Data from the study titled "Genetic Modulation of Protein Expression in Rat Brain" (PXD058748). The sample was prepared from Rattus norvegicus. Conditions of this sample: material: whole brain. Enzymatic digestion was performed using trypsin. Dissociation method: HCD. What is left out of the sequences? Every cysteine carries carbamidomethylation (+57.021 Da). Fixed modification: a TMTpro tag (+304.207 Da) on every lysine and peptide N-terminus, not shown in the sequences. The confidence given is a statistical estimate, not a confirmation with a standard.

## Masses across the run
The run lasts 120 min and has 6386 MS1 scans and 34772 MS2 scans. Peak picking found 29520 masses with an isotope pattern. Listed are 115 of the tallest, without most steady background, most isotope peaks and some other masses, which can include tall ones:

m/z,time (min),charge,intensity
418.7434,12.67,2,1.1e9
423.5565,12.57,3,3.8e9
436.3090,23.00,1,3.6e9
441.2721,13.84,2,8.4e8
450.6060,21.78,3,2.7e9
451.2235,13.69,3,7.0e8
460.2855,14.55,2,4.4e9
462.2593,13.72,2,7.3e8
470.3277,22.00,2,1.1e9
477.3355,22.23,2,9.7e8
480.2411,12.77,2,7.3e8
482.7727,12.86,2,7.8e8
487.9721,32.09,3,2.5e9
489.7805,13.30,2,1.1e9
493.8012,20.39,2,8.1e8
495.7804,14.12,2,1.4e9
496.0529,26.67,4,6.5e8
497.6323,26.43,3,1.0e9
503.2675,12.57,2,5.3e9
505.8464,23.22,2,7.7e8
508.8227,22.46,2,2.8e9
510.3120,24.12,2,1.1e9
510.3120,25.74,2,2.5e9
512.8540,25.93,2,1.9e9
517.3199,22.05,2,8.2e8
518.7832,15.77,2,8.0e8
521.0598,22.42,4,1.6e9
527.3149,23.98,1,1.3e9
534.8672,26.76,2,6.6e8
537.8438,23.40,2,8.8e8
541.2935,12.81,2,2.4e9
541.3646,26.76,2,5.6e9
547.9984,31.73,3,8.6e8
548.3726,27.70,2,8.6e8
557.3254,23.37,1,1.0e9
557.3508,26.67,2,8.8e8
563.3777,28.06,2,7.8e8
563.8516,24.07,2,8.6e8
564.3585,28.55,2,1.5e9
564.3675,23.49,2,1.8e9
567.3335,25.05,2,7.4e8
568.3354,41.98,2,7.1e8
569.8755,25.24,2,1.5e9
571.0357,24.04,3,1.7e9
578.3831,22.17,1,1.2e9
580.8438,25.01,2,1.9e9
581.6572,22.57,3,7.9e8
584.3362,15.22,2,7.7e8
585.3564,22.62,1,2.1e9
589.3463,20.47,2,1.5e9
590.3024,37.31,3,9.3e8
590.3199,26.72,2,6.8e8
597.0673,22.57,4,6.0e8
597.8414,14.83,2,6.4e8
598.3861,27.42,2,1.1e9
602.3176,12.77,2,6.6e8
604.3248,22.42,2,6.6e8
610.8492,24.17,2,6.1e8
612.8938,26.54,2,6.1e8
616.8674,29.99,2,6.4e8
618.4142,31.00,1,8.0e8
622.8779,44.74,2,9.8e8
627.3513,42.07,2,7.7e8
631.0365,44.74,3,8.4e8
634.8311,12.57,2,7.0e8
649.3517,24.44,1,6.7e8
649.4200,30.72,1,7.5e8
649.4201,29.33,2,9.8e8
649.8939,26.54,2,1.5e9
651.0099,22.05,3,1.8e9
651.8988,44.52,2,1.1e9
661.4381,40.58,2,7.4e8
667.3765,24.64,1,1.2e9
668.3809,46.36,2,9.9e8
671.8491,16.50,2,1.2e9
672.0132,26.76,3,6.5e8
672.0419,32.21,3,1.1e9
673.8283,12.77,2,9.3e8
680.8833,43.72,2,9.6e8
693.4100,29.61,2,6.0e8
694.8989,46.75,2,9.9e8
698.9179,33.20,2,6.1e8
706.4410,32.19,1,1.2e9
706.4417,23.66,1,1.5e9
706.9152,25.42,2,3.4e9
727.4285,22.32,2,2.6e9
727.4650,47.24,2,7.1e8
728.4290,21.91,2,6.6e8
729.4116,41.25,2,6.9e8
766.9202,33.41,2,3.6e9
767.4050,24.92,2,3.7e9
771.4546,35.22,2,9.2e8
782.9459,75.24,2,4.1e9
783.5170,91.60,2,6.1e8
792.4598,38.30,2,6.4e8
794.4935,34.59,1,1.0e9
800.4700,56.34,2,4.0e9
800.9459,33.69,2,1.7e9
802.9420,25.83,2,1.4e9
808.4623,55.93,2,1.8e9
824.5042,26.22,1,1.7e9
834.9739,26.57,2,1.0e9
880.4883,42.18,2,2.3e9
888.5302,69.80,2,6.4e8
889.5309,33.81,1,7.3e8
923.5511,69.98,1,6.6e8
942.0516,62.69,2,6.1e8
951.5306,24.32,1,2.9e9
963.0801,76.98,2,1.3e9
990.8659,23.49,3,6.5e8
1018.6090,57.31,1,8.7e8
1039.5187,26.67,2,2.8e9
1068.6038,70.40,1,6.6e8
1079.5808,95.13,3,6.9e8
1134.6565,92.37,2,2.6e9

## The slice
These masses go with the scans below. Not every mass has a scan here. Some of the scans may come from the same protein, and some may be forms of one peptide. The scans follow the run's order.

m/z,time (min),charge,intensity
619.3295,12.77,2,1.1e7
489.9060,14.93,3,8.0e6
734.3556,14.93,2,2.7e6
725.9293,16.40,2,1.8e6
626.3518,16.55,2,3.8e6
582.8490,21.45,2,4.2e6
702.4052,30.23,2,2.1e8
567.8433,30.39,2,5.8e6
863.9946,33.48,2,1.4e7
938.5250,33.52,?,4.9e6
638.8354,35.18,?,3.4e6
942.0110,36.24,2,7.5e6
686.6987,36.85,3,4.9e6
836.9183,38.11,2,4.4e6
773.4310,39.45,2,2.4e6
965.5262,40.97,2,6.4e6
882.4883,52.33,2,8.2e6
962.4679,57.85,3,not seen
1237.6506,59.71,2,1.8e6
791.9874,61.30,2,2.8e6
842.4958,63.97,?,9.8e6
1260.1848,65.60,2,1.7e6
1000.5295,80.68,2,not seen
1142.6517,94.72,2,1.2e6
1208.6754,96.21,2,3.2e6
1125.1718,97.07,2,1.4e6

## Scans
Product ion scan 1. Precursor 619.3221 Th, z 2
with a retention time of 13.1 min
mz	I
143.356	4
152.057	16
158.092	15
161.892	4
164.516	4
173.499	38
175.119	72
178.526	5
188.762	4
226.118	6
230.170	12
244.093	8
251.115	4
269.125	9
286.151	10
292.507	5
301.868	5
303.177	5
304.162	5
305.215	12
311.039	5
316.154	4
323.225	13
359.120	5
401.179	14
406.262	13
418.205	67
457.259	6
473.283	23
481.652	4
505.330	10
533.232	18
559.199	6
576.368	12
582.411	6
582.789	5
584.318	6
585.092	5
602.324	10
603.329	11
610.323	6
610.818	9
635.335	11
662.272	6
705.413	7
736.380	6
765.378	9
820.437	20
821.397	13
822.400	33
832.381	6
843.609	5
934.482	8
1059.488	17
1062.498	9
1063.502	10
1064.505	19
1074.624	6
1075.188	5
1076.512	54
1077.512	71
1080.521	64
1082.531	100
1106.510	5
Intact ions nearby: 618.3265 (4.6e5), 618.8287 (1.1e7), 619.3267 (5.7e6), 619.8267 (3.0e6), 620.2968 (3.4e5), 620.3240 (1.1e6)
Labelled peaks:
175.119	y1 +R
304.162	y2 +E
418.205	y3 +N
533.232	y4 +D
662.272	y5 +E
832.381	y7 +VA
406.262	b1 +T
505.330	b2 +V
576.368	b3 +A
705.413	b4 +E
820.437	b5 +D
934.482	b6 +N
158.092	y1-NH3
286.151	y2-H2O
401.179	y3-NH3
359.120	EDN internal
305.215	whole tag
Possible peptides:
#1 TVAEDNER | 0.99
Protein: Dystonin (Dst, A0A8I5ZQD4)
Probable second peptide in the scan: SNEEGIQR, 2+, precursor 618.83. Ions: y2 303.177, y4 473.283, y5 602.324, b3 635.335, b5 821.397

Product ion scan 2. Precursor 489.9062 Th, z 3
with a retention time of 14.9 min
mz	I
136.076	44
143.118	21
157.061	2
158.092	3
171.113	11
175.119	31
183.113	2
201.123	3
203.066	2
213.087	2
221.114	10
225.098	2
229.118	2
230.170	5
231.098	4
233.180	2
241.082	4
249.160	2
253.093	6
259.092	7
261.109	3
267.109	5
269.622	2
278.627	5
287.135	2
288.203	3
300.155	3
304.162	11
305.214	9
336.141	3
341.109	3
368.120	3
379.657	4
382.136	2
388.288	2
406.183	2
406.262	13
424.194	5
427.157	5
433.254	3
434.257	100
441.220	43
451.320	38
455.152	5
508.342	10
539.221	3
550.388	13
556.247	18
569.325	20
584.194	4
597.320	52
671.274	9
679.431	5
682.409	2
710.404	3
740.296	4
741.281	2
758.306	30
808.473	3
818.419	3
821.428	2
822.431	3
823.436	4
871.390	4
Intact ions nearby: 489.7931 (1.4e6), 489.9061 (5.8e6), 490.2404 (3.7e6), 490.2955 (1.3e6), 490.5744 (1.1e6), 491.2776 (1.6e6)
Labelled peaks:
175.119	y1 +R
304.162	y2 +E
441.220	y3 +H
221.114	y3^2
556.247	y4 +D
278.627	y4^2
671.274	y5 +D
336.141	y5^2
758.306	y6 +S
379.657	y6^2
871.390	y7 +I
434.257	b1 +E
597.320	b2 +Y
710.404	b3 +I
158.092	y1-NH3
287.135	y2-NH3
424.194	y3-NH3
539.221	y4-NH3
269.622	y4-H2O^2
740.296	y6-H2O
741.281	y6-NH3
406.262	a1
569.325	a2
682.409	a3
183.113	IS-H2O internal
201.123	IS internal
203.066	SD internal
225.098	DH-CO internal
253.093	DH internal
267.109	HE internal
368.120	DDH internal
382.136	DHE internal
455.152	SDDH internal
136.076	Y immonium
305.214	whole tag
Possible peptides:
#1 EYISDDHER | 0.99
Protein: E3 ubiquitin-protein ligase (Ubr1, D5MTG9)

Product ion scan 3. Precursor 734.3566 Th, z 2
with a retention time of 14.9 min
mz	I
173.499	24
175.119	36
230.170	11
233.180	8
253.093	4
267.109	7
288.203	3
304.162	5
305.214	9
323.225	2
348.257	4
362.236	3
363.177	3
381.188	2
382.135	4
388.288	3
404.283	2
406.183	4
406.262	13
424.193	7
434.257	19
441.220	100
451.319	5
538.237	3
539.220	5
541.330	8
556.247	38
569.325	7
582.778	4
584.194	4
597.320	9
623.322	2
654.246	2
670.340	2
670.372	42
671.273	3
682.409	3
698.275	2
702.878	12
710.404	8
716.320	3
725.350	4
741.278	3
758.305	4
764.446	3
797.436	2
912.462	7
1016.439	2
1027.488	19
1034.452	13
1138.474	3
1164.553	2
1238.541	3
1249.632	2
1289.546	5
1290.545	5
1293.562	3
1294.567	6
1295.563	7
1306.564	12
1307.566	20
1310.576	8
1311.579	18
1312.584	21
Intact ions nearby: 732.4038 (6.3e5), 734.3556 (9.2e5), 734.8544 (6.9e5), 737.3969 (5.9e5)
The same neutral mass as scan 2, in a different charge state and at about the same time. The peaks in common include scan 2's b2, b3, y1, y2, y3, y4, y5 and y6.
Labelled peaks:
175.119	y1 +R
304.162	y2 +E
441.220	y3 +H
556.247	y4 +D
671.273	y5 +D
758.305	y6 +S
1034.452	y8 +YI
434.257	b1 +E
597.320	b2 +Y
710.404	b3 +I
797.436	b4 +S
912.462	b5 +D
1027.488	b6 +D
1164.553	b7 +H
582.778	b7^2
424.193	y3-NH3
538.237	y4-H2O
539.220	y4-NH3
654.246	y5-NH3
741.278	y6-NH3
1016.439	y8-H2O
406.262	a1
569.325	a2
682.409	a3
725.350	prec-H2O^2
253.093	DH internal
267.109	HE internal
382.135	DHE internal
305.214	whole tag
Possible peptides:
#1 EYISDDHER | 0.99
Protein: E3 ubiquitin-protein ligase (Ubr1, D5MTG9)

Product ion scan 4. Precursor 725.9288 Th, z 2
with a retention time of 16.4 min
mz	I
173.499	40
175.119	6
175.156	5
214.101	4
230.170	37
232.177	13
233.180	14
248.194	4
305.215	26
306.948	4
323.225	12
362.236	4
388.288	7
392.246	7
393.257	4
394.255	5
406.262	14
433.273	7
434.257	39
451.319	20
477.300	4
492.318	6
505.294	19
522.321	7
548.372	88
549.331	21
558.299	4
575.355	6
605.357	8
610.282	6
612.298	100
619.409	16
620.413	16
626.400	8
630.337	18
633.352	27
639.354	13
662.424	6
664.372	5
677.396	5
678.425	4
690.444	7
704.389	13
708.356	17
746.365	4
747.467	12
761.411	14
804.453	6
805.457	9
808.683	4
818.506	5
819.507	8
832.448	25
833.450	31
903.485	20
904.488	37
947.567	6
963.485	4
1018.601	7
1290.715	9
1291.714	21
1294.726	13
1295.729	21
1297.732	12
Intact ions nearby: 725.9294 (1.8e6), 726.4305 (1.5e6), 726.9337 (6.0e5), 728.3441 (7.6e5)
Labelled peaks:
451.319	y1 +K
548.372	y2 +P
619.409	y3 +A
690.444	y4 +A
747.467	y5 +G
818.506	y6 +A
434.257	b1 +E
505.294	b2 +A
633.352	b3 +Q
704.389	b4 +A
761.411	b5 +G
832.448	b6 +A
903.485	b7 +A
406.262	a1
477.300	a2
605.357	a3
804.453	a6
305.215	whole tag
Possible peptides:
#1 EAQAGAAPK | 0.99
Protein: Cadherin-20 (Cdh20, Q5DWV1)

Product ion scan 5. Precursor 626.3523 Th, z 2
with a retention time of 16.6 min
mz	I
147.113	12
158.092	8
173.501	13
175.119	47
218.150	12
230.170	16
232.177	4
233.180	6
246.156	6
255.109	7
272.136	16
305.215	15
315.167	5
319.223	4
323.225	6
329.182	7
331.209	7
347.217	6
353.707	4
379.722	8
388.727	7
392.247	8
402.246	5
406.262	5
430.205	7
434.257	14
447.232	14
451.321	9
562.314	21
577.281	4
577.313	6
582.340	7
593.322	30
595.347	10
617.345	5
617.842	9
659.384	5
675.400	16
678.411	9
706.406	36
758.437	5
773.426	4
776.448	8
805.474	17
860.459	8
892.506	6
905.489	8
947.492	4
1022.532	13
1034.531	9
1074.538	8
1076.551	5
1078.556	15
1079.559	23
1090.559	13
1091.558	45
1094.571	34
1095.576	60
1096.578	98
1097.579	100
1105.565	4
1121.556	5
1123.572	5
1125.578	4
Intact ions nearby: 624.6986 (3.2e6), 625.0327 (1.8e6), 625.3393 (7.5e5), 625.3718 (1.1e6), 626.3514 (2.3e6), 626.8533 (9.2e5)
Labelled peaks:
175.119	y1 +R
447.232	y4 +SAN
659.384	y6 +LV
773.426	y7 +N
860.459	y8 +S
392.247	b1 +S
593.322	b3 +SN
706.406	b4 +L
805.474	b5 +V
892.506	b6 +S
158.092	y1-NH3
272.136	y2-NH3
430.205	y4-NH3
678.411	a4
617.345	prec-H2O^2
617.842	prec-NH3^2
315.167	SNL internal
305.215	whole tag
Possible peptides:
#1 SSNLVSANR | 0.99
Protein: Ac2-248 (Serpinc1, Q7TPI9)

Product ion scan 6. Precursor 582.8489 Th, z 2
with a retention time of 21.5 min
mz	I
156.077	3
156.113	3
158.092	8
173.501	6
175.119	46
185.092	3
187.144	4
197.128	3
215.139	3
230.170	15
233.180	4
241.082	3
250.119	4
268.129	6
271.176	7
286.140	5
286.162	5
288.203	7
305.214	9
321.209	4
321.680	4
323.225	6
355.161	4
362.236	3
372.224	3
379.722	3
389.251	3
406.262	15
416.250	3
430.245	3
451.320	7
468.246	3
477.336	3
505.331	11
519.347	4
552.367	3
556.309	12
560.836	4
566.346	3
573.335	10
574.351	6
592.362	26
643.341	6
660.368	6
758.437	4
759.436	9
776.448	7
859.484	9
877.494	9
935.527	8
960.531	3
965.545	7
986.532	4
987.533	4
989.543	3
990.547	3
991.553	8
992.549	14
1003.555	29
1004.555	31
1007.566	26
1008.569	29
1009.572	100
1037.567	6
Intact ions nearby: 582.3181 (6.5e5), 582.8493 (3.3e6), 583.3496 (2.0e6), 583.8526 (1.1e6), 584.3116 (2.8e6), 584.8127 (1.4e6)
Labelled peaks:
175.119	y1 +R
288.203	y2 +I
389.251	y3 +T
573.335	y5 +PS
660.368	y6 +S
759.436	y7 +V
406.262	b1 +T
505.331	b2 +V
592.362	b3 +S
776.448	b5 +PS
877.494	b6 +T
158.092	y1-NH3
271.176	y2-NH3
372.224	y3-NH3
556.309	y5-NH3
643.341	y6-NH3
321.680	y6-H2O^2
574.351	b3-H2O
758.437	b5-H2O
859.484	b6-H2O
477.336	a2
268.129	PST-H2O internal
286.140	PST internal
305.214	whole tag
Possible peptides:
#1 TVSPSTIR | 0.99
Protein: Deubiquitinating protein VCPIP1 (Vcpip1, Q8CF97)

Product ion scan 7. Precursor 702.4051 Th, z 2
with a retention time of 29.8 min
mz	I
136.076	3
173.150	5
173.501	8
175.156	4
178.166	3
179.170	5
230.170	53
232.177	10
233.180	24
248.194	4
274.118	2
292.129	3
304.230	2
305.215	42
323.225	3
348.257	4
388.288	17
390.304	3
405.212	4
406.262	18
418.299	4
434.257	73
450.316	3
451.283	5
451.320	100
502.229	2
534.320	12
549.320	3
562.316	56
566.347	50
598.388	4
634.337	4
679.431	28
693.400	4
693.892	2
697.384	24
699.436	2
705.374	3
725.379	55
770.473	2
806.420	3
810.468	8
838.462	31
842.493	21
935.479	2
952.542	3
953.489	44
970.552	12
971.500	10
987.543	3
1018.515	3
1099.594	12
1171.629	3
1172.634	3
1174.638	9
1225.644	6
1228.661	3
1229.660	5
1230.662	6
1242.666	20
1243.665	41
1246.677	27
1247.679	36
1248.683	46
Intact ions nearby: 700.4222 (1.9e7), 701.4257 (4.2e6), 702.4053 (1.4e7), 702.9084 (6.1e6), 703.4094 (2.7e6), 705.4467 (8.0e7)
Labelled peaks:
451.320	y1 +K
598.388	y2 +F
699.436	y3 +T
770.473	y4 +A
970.552	y6 +AE
434.257	b1 +E
634.337	b3 +AE
705.374	b4 +A
806.420	b5 +T
953.489	b6 +F
952.542	y6-H2O
935.479	b6-H2O
406.262	a1
693.400	prec-H2O^2
693.892	prec-NH3^2
305.215	whole tag
Possible peptides:
#1 EAEATFK | 0.95
Protein: Ubiquitin-conjugating enzyme E2Q-like protein 1 (rCG_41955, A6JV14)

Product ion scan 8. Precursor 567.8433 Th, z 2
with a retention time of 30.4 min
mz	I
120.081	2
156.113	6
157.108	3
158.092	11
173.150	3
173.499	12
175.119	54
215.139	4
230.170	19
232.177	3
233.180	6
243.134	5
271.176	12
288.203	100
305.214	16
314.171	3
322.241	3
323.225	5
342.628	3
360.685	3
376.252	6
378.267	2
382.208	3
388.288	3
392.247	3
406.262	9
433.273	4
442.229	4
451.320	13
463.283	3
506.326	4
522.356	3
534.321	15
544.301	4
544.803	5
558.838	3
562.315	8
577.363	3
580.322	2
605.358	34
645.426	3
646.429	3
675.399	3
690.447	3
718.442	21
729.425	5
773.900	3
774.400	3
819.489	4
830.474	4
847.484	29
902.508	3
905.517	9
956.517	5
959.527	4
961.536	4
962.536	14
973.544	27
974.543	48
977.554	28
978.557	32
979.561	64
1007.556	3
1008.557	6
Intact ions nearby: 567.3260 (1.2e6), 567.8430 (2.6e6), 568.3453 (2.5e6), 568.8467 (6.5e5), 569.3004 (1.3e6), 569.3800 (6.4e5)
Labelled peaks:
175.119	y1 +R
288.203	y2 +I
729.425	y7
406.262	b1 +T
463.283	b2 +G
534.321	b3 +A
605.358	b4 +A
718.442	b5 +L
847.484	b6 +E
157.108	y1-H2O
158.092	y1-NH3
271.176	y2-NH3
378.267	a1
506.326	a3
577.363	a4
690.447	a5
819.489	a6
558.838	prec-H2O^2
215.139	LE-CO internal
243.134	LE internal
314.171	ALE internal
305.214	whole tag
Possible peptides:
#1 TGAALEIR | 0.99
Protein: Autophagy related 2B (Atg2b, F1MAF8)

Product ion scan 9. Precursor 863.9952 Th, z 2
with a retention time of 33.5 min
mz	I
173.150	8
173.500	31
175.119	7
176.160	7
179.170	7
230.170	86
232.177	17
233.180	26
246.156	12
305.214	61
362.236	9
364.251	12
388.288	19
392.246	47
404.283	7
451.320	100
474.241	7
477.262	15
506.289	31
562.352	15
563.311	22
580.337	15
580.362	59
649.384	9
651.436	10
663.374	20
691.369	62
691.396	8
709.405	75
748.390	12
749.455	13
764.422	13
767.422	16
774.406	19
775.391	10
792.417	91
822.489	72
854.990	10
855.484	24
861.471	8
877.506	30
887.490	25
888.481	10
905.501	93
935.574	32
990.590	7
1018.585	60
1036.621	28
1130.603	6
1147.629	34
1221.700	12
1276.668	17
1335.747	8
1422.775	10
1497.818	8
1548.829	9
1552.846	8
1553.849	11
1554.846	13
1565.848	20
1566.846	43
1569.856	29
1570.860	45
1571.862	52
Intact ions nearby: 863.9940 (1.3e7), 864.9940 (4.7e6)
Labelled peaks:
451.320	y1 +K
580.362	y2 +E
709.405	y3 +E
822.489	y4 +I
935.574	y5 +I
1036.621	y6 +T
1221.700	y8 +GQ
1335.747	y9 +N
392.246	b1 +S
506.289	b2 +N
563.311	b3 +G
691.369	b4 +Q
792.417	b5 +T
905.501	b6 +I
1018.585	b7 +I
1147.629	b8 +E
1276.668	b9 +E
562.352	y2-H2O
691.396	y3-H2O
774.406	b5-H2O
775.391	b5-NH3
887.490	b6-H2O
888.481	b6-NH3
1130.603	b8-NH3
364.251	a1
663.374	a4
764.422	a5
877.506	a6
990.590	a7
854.990	prec-H2O^2
855.484	prec-NH3^2
305.214	whole tag
Possible peptides:
#1 SNGQTIIEEK | 0.99
Protein: Rho guanine nucleotide exchange factor 6 (Arhgef6, Q5XXR3)

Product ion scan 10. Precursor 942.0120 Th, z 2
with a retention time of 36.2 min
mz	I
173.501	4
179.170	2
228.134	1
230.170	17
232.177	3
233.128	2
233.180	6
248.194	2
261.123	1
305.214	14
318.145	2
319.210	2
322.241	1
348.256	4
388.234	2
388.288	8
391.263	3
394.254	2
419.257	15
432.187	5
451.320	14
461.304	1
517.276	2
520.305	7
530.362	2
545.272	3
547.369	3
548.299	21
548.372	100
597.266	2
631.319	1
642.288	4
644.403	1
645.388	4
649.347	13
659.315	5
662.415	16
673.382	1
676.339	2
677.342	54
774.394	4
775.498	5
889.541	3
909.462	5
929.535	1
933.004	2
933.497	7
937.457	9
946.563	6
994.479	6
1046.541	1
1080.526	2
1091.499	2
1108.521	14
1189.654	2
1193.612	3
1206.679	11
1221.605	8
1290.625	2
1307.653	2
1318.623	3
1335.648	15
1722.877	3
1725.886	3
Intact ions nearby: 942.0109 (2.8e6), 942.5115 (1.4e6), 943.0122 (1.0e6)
Labelled peaks:
451.320	y1 +K
548.372	y2 +P
662.415	y3 +N
775.498	y4 +L
889.541	y5 +N
946.563	y6 +G
1206.679	y8 +PY
419.257	b1 +N
548.299	b2 +E
677.342	b3 +E
774.394	b4 +P
937.457	b5 +Y
994.479	b6 +G
1108.521	b7 +N
1221.605	b8 +L
1335.648	b9 +N
530.362	y2-H2O
644.403	y3-H2O
645.388	y3-NH3
929.535	y6-NH3
1189.654	y8-NH3
1091.499	b7-NH3
1318.623	b9-NH3
391.263	a1
520.305	a2
649.347	a3
909.462	a5
1080.526	a7
1193.612	a8
1307.653	a9
933.004	prec-H2O^2
933.497	prec-NH3^2
228.134	NL internal
233.128	PY-CO internal
261.123	PY internal
318.145	PYG internal
432.187	PYGN internal
545.272	PYGNL internal
659.315	PYGNLN internal
305.214	whole tag
Possible peptides:
#1 NEEPYGNLNPK | 0.99
Protein: Phosphatidylinositol 4-kinase type 2-alpha (Pi4k2a, Q99M64)

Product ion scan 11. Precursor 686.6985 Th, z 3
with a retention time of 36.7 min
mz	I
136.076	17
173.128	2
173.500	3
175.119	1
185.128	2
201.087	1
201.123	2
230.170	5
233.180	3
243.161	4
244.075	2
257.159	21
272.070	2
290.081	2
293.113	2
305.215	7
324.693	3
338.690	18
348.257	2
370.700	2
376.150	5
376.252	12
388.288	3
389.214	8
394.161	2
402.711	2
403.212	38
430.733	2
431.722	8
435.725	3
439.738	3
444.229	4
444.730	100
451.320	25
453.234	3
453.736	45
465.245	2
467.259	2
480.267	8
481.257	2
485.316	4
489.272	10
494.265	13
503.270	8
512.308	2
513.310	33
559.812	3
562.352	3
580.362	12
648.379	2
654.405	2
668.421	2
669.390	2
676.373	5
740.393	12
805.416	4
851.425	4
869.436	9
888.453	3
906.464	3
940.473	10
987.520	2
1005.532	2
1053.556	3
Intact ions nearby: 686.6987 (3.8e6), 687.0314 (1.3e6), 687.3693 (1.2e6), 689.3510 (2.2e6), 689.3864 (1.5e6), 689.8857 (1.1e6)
Labelled peaks:
451.320	y1 +K
580.362	y2 +E
740.393	y3 +C
370.700	y3^2
869.436	y4 +E
940.473	y5 +A
1053.556	y6 +L
376.252	b1 +A
513.310	b2 +H
257.159	b2^2
676.373	b3 +Y
338.690	b3^2
805.416	b4 +E
403.212	b4^2
906.464	b5 +T
453.736	b5^2
1005.532	b6 +V
503.270	b6^2
559.812	b7^2 +L
562.352	y2-H2O
851.425	y4-H2O
888.453	b5-H2O
444.730	b5-H2O^2
987.520	b6-H2O
494.265	b6-H2O^2
348.257	a1
485.316	a2
648.379	a3
173.128	TV-CO internal
185.128	LA internal
201.087	AE internal
201.123	TV internal
272.070	EC-H2O internal
290.081	EC internal
293.113	YE internal
376.150	YET-H2O internal
394.161	YET internal
136.076	Y immonium
305.215	whole tag
Possible peptides:
#1 AHYETVLAECEK | 0.99
Protein: Dystonin (Dst, A0A8I5ZQD4)

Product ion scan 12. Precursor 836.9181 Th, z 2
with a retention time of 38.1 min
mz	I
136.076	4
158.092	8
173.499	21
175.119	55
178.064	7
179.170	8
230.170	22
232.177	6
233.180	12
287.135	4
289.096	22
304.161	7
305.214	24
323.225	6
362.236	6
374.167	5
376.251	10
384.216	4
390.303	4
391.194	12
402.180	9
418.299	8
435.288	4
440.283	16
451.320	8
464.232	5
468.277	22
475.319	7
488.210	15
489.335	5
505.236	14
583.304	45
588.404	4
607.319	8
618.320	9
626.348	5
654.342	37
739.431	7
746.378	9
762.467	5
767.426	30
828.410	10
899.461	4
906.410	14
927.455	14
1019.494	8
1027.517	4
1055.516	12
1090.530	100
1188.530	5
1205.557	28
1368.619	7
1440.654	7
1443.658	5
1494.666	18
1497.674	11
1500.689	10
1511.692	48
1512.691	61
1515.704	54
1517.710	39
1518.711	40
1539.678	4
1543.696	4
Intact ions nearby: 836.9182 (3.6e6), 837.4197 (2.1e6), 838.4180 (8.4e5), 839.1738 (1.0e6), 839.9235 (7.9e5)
Labelled peaks:
175.119	y1 +R
304.161	y2 +E
391.194	y3 +S
505.236	y4 +N
618.320	y5 +I
746.378	y6 +Q
906.410	y7 +C
1019.494	y8 +I
1090.530	y9 +A
1205.557	y10 +D
468.277	b1 +Y
583.304	b2 +D
654.342	b3 +A
767.426	b4 +I
927.455	b5 +C
1055.516	b6 +Q
158.092	y1-NH3
287.135	y2-NH3
374.167	y3-NH3
488.210	y4-NH3
1188.530	y10-NH3
440.283	a1
626.348	a3
739.431	a4
899.461	a5
1027.517	a6
828.410	prec-NH3^2
289.096	CQ internal
402.180	ICQ internal
136.076	Y immonium
305.214	whole tag
Possible peptides:
#1 YDAICQINSER | 0.99
Protein: Dystonin (Dst, A0A8I5ZQD4)

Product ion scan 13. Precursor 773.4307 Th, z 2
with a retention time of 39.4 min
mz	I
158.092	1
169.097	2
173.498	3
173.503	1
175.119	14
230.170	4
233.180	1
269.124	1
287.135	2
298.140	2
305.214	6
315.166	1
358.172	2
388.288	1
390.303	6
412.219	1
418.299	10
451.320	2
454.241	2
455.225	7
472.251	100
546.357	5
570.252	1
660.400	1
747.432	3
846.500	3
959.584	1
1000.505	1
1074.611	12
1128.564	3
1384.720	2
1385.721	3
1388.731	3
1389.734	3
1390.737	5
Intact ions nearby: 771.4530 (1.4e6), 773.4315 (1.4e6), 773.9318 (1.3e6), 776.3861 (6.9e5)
Labelled peaks:
175.119	y1 +R
472.251	y4 +PAE
1000.505	y10
1128.564	y11 +Q
418.299	b1 +I
546.357	b2 +Q
660.400	b4 +GG
747.432	b5 +S
846.500	b6 +V
959.584	b7 +L
1074.611	b8 +D
158.092	y1-NH3
287.135	y2-NH3
358.172	y3-NH3
454.241	y4-H2O
455.225	y4-NH3
570.252	y5-NH3
390.303	a1
169.097	PA internal
298.140	PAE internal
305.214	whole tag
Possible peptides:
#1 IQGGSVLDPAER | 0.99
Protein: Dystonin (Dst, A0A8I5ZQD4)

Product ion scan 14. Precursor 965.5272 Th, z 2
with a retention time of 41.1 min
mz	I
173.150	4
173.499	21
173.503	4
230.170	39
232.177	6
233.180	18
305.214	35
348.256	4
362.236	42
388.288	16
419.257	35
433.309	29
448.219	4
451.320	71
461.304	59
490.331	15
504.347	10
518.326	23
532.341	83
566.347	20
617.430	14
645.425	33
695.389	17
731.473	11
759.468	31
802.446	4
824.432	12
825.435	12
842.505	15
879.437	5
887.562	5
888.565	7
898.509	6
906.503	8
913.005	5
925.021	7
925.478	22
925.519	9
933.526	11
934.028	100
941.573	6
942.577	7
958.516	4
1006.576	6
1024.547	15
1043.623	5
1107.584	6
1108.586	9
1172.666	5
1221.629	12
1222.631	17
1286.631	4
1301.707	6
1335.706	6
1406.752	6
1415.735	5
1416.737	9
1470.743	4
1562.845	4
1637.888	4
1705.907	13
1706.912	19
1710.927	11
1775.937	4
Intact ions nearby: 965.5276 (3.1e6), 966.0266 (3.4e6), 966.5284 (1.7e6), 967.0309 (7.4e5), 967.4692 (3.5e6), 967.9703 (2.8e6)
Labelled peaks:
451.320	y1 +K
566.347	y2 +D
695.389	y3 +E
824.432	y4 +E
925.478	y5 +T
1024.547	y6 +V
362.236	b1 +G
461.304	b2 +V
532.341	b3 +A
645.425	b4 +I
759.468	b5 +N
906.503	b6 +M[Oxidation]
1107.584	y7-CH4SO
1221.629	y8-CH4SO
842.505	b6-CH4SO
941.573	b7-CH4SO
1415.735	b11-CH4SO
433.309	a2
504.347	a3
617.430	a4
731.473	a5
933.526	prec-CH4SO^2
305.214	whole tag
825.435	y4+i
942.577	b7-CH4SO+i
1222.631	y8-CH4SO+i
1416.737	b11-CH4SO+i
Possible peptides:
#1 GVAINM[Oxidation]VTEEDK | 0.99
Protein: RNA helicase (Eif4a1, F7F7A6)

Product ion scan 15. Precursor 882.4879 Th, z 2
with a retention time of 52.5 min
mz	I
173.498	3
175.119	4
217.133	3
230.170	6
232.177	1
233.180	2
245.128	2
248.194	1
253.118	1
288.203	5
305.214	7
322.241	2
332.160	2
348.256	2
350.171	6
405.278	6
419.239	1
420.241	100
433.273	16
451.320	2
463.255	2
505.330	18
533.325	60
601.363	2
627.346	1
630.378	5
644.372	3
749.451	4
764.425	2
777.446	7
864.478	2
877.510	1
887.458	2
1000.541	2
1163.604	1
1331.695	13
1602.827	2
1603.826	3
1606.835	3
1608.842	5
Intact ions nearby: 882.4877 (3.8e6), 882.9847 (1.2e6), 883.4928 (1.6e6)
Labelled peaks:
175.119	y1 +R
288.203	y2 +L
644.372	y5 +NLE
887.458	y8 +GGE
1000.541	y9 +L
1163.604	y10 +Y
1331.695	y12 +PA
433.273	b1 +Q
601.363	b3 +PA
764.425	b4 +Y
877.510	b5 +L
627.346	y5-NH3
405.278	a1
305.214	whole tag
Possible peptides:
#1 QPAYLGGENLELR | 0.99
Protein: Chromodomain helicase DNA binding protein 2 (Chd2, A0A0G2KA92)

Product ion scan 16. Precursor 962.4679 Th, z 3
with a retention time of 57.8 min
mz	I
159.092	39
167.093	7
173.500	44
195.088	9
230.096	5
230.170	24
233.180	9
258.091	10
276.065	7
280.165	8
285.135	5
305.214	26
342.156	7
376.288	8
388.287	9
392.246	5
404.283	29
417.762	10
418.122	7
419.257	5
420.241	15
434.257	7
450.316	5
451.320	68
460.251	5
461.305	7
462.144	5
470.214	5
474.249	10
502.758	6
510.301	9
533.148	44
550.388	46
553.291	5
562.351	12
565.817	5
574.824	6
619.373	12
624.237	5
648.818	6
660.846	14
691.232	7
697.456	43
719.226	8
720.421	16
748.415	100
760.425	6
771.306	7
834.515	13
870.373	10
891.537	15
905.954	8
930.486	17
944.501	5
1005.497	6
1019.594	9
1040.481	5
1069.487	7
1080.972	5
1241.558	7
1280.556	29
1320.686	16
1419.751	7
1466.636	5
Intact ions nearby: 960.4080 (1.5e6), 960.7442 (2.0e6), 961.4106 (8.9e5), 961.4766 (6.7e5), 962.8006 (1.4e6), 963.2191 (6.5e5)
Labelled peaks:
451.320	y1 +K
550.388	y2 +V
697.456	y3 +F
834.515	y4 +H
417.762	y4^2
891.537	y5 +G
1019.594	y7 +GA
510.301	y7^2
574.824	y8^2 +E
1320.686	y10 +GD
660.846	y10^2
1419.751	y11 +V
1069.487	y16^2
1241.558	y20^2
404.283	b1 +V
461.305	b2 +G
562.351	b3 +T
619.373	b4 +G
748.415	b5 +E
1005.497	b7 +PC
1280.556	b9 +CD
1466.636	b10 +W
565.817	y8-H2O^2
376.288	a1
720.421	a5
167.093	GH-CO internal
195.088	GH internal
230.096	PC-CO internal
258.091	PC internal
276.065	CD internal
285.135	HF internal
342.156	GHF internal
418.122	PCC internal
462.144	CDW internal
533.148	PCCD internal
719.226	PCCDW internal
159.092	W immonium
305.214	whole tag
Possible peptides:
#1 VGTGEPCCDWVGDEGAGHFVK | 0.99
Protein: 6-phosphogluconate dehydrogenase, decarboxylating (Pgd, P85968)

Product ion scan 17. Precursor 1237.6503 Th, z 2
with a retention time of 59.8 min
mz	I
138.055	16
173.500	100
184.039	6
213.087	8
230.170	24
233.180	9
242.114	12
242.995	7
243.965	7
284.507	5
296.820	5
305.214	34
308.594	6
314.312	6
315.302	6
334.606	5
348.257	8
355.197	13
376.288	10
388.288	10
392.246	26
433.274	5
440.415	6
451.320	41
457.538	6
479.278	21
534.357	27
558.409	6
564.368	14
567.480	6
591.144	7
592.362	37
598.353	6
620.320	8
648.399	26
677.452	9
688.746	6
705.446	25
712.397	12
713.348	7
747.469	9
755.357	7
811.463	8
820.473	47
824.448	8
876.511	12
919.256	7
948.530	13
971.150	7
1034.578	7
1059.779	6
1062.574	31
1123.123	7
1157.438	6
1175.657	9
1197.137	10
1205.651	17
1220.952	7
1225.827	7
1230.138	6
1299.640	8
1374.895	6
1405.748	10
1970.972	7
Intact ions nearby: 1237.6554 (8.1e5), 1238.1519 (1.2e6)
Labelled peaks:
451.320	y1 +K
598.353	y2 +M[Oxidation]
712.397	y3 +N
811.463	y4 +V
1299.640	y8
392.246	b1 +S
479.278	b2 +S
592.362	b3 +L
705.446	b4 +L
820.473	b5 +D
948.530	b6 +Q
1062.574	b7 +N
1175.657	b8 +L
1405.748	b10 +TE
534.357	y2-CH4SO
648.399	y3-CH4SO
747.469	y4-CH4SO
876.511	y5-CH4SO
564.368	a3
677.452	a4
1034.578	a7
1205.651	prec-CH4SO^2
305.214	whole tag
Possible peptides:
#1 SSLLDQNLTEEEVNM[Oxidation]K | 0.99
Protein: Dystonin (Dst, A0A8I5ZQD4)

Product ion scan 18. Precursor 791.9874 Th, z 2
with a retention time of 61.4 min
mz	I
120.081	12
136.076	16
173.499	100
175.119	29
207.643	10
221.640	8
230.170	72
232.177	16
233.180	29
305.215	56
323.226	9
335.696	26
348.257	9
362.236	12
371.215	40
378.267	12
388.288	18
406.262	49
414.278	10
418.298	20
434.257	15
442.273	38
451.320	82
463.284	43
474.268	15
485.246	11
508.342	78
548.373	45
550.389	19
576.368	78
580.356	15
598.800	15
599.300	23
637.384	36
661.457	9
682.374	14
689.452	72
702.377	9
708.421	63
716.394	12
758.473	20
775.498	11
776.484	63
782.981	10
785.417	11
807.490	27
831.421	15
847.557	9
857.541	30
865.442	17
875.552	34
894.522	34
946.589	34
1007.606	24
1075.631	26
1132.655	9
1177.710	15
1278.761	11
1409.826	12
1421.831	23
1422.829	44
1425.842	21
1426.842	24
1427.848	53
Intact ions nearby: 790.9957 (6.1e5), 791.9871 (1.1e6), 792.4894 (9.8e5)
Labelled peaks:
451.320	y1 +K
508.342	y2 +G
637.384	y3 +E
708.421	y4 +A
807.490	y5 +V
894.522	y6 +S
1007.606	y7 +L
1177.710	y9 +GL
406.262	b1 +T
463.284	b2 +G
576.368	b3 +L
689.452	b4 +L
776.484	b5 +S
875.552	b6 +V
946.589	b7 +A
1075.631	b8 +E
1132.655	b9 +G
580.356	y9-H2O^2
758.473	b5-H2O
857.541	b6-H2O
378.267	a1
548.373	a3
661.457	a4
847.557	a6
782.981	prec-H2O^2
305.215	whole tag
Possible peptides:
#1 TGLLSVAEGK | 0.99
Protein: Rho GTPase activating protein 32 (Arhgap32, A0ABK0LN08)

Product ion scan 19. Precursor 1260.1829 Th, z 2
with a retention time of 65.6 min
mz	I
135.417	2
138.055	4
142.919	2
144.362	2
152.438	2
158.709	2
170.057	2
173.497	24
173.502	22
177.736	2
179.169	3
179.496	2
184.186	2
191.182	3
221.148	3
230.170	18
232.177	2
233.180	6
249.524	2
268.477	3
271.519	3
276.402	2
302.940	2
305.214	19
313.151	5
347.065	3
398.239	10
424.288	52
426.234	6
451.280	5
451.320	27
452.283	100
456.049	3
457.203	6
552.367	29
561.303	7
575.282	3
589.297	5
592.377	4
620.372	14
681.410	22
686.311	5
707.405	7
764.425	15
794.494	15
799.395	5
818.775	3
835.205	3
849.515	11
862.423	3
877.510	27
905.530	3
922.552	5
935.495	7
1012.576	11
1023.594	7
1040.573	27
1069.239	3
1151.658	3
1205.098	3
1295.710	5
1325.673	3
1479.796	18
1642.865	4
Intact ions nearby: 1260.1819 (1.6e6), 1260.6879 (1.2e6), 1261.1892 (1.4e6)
Labelled peaks:
451.320	y1 +K
552.367	y2 +T
681.410	y3 +E
794.494	y4 +I
922.552	y5 +Q
1023.594	y6 +T
1151.658	y7 +Q
1295.710	y9 +GS
1479.796	y11 +PS
1642.865	y12 +Y
452.283	b1 +F
620.372	b3 +PA
707.405	b4 +S
764.425	b5 +G
877.510	b6 +L
1040.573	b7 +Y
905.530	y5-NH3
424.288	a1
592.377	a3
849.515	a6
1012.576	a7
313.151	PASG internal
426.234	PASGL internal
457.203	PSGSQ internal
589.297	PASGLY internal
305.214	whole tag
Possible peptides:
#1 FPASGLYPSGSQTQIETK | 0.99
Protein: Dystonin (Dst, A0A8I5ZQD4)

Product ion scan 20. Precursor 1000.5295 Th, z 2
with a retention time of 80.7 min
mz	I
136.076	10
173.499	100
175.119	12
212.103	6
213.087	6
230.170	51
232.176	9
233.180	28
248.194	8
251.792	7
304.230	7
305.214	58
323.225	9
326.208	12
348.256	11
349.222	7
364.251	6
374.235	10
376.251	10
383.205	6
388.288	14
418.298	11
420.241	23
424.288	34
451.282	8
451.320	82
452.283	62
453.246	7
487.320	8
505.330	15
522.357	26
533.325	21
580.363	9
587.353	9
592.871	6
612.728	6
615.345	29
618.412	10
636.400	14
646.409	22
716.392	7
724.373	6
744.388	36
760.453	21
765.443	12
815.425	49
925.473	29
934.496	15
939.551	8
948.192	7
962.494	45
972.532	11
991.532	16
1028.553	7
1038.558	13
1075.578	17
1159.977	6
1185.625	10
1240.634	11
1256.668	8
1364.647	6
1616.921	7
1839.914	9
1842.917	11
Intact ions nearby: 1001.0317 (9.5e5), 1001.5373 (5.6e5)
Labelled peaks:
451.320	y1 +K
522.357	y2 +A
636.400	y3 +N
765.443	y4 +E
925.473	y5 +C
1038.558	y6 +I
1185.625	y7 +F
1256.668	y8 +A
452.283	b1 +F
615.345	b2 +Y
744.388	b3 +E
815.425	b4 +A
962.494	b5 +F
1075.578	b6 +I
1364.647	b8 +CE
505.330	y2-NH3
424.288	a1
587.353	a2
716.392	a3
934.496	a5
136.076	Y immonium
305.214	whole tag
Possible peptides:
#1 FYEAFICENAK | 0.99
Protein: Cadherin-20 (Cdh20, Q5DWV1)

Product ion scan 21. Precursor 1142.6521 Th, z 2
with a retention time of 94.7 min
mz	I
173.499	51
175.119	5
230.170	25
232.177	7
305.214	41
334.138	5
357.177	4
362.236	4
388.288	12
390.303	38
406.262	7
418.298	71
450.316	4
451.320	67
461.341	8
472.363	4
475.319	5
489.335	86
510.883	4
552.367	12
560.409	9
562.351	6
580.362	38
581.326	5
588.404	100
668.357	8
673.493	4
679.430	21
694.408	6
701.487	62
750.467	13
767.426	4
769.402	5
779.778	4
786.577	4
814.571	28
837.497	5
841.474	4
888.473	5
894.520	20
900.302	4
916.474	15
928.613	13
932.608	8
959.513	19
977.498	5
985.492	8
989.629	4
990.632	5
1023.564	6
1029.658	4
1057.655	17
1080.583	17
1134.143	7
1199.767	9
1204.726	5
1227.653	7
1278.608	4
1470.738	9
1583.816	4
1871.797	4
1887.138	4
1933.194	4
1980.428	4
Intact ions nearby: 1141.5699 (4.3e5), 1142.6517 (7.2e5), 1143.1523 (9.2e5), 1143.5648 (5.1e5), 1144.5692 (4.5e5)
Labelled peaks:
451.320	y1 +K
580.362	y2 +E
679.430	y3 +V
750.467	y4 +A
837.497	y5 +S
894.520	y6 +G
1023.564	y7 +E
1080.583	y8 +G
1227.653	y9 +F
1470.738	y11 +NE
1583.816	y12 +L
418.298	b1 +I
489.335	b2 +A
588.404	b3 +V
701.487	b4 +I
814.571	b5 +L
928.613	b6 +N
1057.655	b7 +E
1204.726	b8 +F
562.351	y2-H2O
390.303	a1
461.341	a2
560.409	a3
673.493	a4
786.577	a5
1029.658	a7
1134.143	prec-NH3^2
334.138	EFG internal
357.177	LNE internal
305.214	whole tag
Possible peptides:
#1 IAVILNEFGEGSAVEK | 0.99
Protein: Zinc-regulated GTPase metalloprotein activator 1 (Zng1, Q99MB4)

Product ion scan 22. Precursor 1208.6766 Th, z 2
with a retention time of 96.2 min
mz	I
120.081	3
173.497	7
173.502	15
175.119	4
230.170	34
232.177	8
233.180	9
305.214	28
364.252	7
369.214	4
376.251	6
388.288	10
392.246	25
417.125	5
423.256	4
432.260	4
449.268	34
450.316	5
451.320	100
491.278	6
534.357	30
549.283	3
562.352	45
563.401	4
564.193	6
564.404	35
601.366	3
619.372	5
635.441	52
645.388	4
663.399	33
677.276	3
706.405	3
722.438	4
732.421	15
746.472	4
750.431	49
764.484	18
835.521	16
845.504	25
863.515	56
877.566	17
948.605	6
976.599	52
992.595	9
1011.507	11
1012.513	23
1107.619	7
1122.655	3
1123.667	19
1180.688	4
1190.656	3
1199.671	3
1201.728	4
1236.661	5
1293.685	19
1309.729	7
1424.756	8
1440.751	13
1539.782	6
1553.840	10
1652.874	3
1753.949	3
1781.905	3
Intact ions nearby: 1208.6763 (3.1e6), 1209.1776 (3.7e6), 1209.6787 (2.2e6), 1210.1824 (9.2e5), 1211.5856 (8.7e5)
Labelled peaks:
451.320	y1 +K
564.404	y2 +L
635.441	y3 +A
764.484	y4 +E
877.566	y5 +L
992.595	y6 +D
1107.619	y7 +D
1236.661	y8 +E
1293.685	y9 +G
1440.751	y10 +F
1553.840	y11 +L
1753.949	y13 +SL
392.246	b1 +S
449.268	b2 +G
562.352	b3 +I
663.399	b4 +T
750.431	b5 +S
863.515	b6 +L
976.599	b7 +L
1123.667	b8 +F
1180.688	b9 +G
1309.729	b10 +E
1424.756	b11 +D
1539.782	b12 +D
1652.874	b13 +L
1781.905	b14 +E
746.472	y4-H2O
645.388	b4-H2O
732.421	b5-H2O
845.504	b6-H2O
364.252	a1
534.357	a3
722.438	a5
835.521	a6
948.605	a7
1199.671	prec-H2O^2
417.125	GEDD internal
120.081	F immonium
305.214	whole tag
Possible peptides:
#1 SGITSLLFGEDDLEALK | 0.99
Protein: Small G protein signaling modulator 3 (Sgsm3, Q6P6R7)

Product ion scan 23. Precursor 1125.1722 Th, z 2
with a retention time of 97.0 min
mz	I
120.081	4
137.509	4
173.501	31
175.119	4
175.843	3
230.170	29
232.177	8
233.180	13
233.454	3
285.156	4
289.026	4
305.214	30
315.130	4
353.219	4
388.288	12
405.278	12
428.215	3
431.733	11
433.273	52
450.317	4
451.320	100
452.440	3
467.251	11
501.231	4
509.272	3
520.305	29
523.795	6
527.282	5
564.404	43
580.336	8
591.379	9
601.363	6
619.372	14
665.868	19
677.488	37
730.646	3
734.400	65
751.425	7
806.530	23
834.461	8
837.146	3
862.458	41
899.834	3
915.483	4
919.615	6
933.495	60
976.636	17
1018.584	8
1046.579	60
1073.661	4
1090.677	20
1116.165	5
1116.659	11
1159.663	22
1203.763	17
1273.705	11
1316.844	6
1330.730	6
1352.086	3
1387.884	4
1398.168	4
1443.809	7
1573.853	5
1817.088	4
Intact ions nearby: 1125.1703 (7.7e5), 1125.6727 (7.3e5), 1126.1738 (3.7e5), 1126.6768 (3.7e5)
Labelled peaks:
451.320	y1 +K
564.404	y2 +L
677.488	y3 +L
806.530	y4 +E
919.615	y5 +L
976.636	y6 +G
1090.677	y7 +N
1203.763	y8 +L
1316.844	y9 +L
1387.884	y10 +A
433.273	b1 +Q
520.305	b2 +S
619.372	b3 +V
734.400	b4 +D
862.458	b5 +Q
933.495	b6 +A
1046.579	b7 +L
1159.663	b8 +L
1273.705	b9 +N
1330.730	b10 +G
1443.809	b11 +L
1073.661	y7-NH3
601.363	b3-H2O
915.483	b6-H2O
405.278	a1
591.379	a3
834.461	a5
1018.584	a7
1116.165	prec-H2O^2
1116.659	prec-NH3^2
285.156	LNG internal
315.130	DQA internal
428.215	DQAL internal
305.214	whole tag
Possible peptides:
#1 QSVDQALLNGLELLK | 0.99
Protein: Dystonin (Dst, A0A8I5ZQD4)

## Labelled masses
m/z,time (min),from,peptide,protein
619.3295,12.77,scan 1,TVAEDNER,Dst
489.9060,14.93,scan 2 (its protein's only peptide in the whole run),EYISDDHER,Ubr1 (rests on one peptide)
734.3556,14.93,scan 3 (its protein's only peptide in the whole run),EYISDDHER,Ubr1 (rests on one peptide)
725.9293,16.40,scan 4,EAQAGAAPK,Cdh20
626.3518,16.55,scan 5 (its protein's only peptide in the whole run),SSNLVSANR,Serpinc1 (rests on one peptide)
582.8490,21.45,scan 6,TVSPSTIR,Vcpip1
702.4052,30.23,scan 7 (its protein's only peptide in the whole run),EAEATFK,Ubiquitin-conjugating enzyme E2Q-like protein 1 (A6JV14) (rests on one peptide)
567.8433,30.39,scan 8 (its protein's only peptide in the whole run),TGAALEIR,Atg2b (rests on one peptide)
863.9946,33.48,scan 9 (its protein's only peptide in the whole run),SNGQTIIEEK,Arhgef6 (rests on one peptide)
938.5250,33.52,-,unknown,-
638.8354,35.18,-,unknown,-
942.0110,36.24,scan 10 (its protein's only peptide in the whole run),NEEPYGNLNPK,Pi4k2a (rests on one peptide)
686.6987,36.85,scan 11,AHYETVLAECEK,Dst
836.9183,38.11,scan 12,YDAICQINSER,Dst
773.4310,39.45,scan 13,IQGGSVLDPAER,Dst
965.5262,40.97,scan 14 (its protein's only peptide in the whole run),GVAINM[Oxidation]VTEEDK,Eif4a1 (rests on one peptide)
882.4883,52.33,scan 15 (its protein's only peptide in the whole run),QPAYLGGENLELR,Chd2 (rests on one peptide)
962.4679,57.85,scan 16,VGTGEPCCDWVGDEGAGHFVK,Pgd
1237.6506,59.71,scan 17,SSLLDQNLTEEEVNM[Oxidation]K,Dst
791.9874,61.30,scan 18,TGLLSVAEGK,Arhgap32
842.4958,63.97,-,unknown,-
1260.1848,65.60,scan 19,FPASGLYPSGSQTQIETK,Dst
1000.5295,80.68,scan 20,FYEAFICENAK,Cdh20
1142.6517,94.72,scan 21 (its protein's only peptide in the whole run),IAVILNEFGEGSAVEK,Zng1 (rests on one peptide)
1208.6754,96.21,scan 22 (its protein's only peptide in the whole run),SGITSLLFGEDDLEALK,Sgsm3 (rests on one peptide)
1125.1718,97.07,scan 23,QSVDQALLNGLELLK,Dst

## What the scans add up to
- Scans 1, 11, 12, 13, 17, 19 and 23: 7 peptides of Dystonin (Dst, A0A8I5ZQD4). These scans cover residues 191-202, 769-784, 3990-4001, 5758-5772, 5894-5901, 6011-6021 and 7217-7234 of its 7701 residues.
- Scans 4 and 20: 2 peptides of Cadherin-20 (Cdh20, Q5DWV1). These scans cover residues 497-507 and 688-696 of its 801 residues.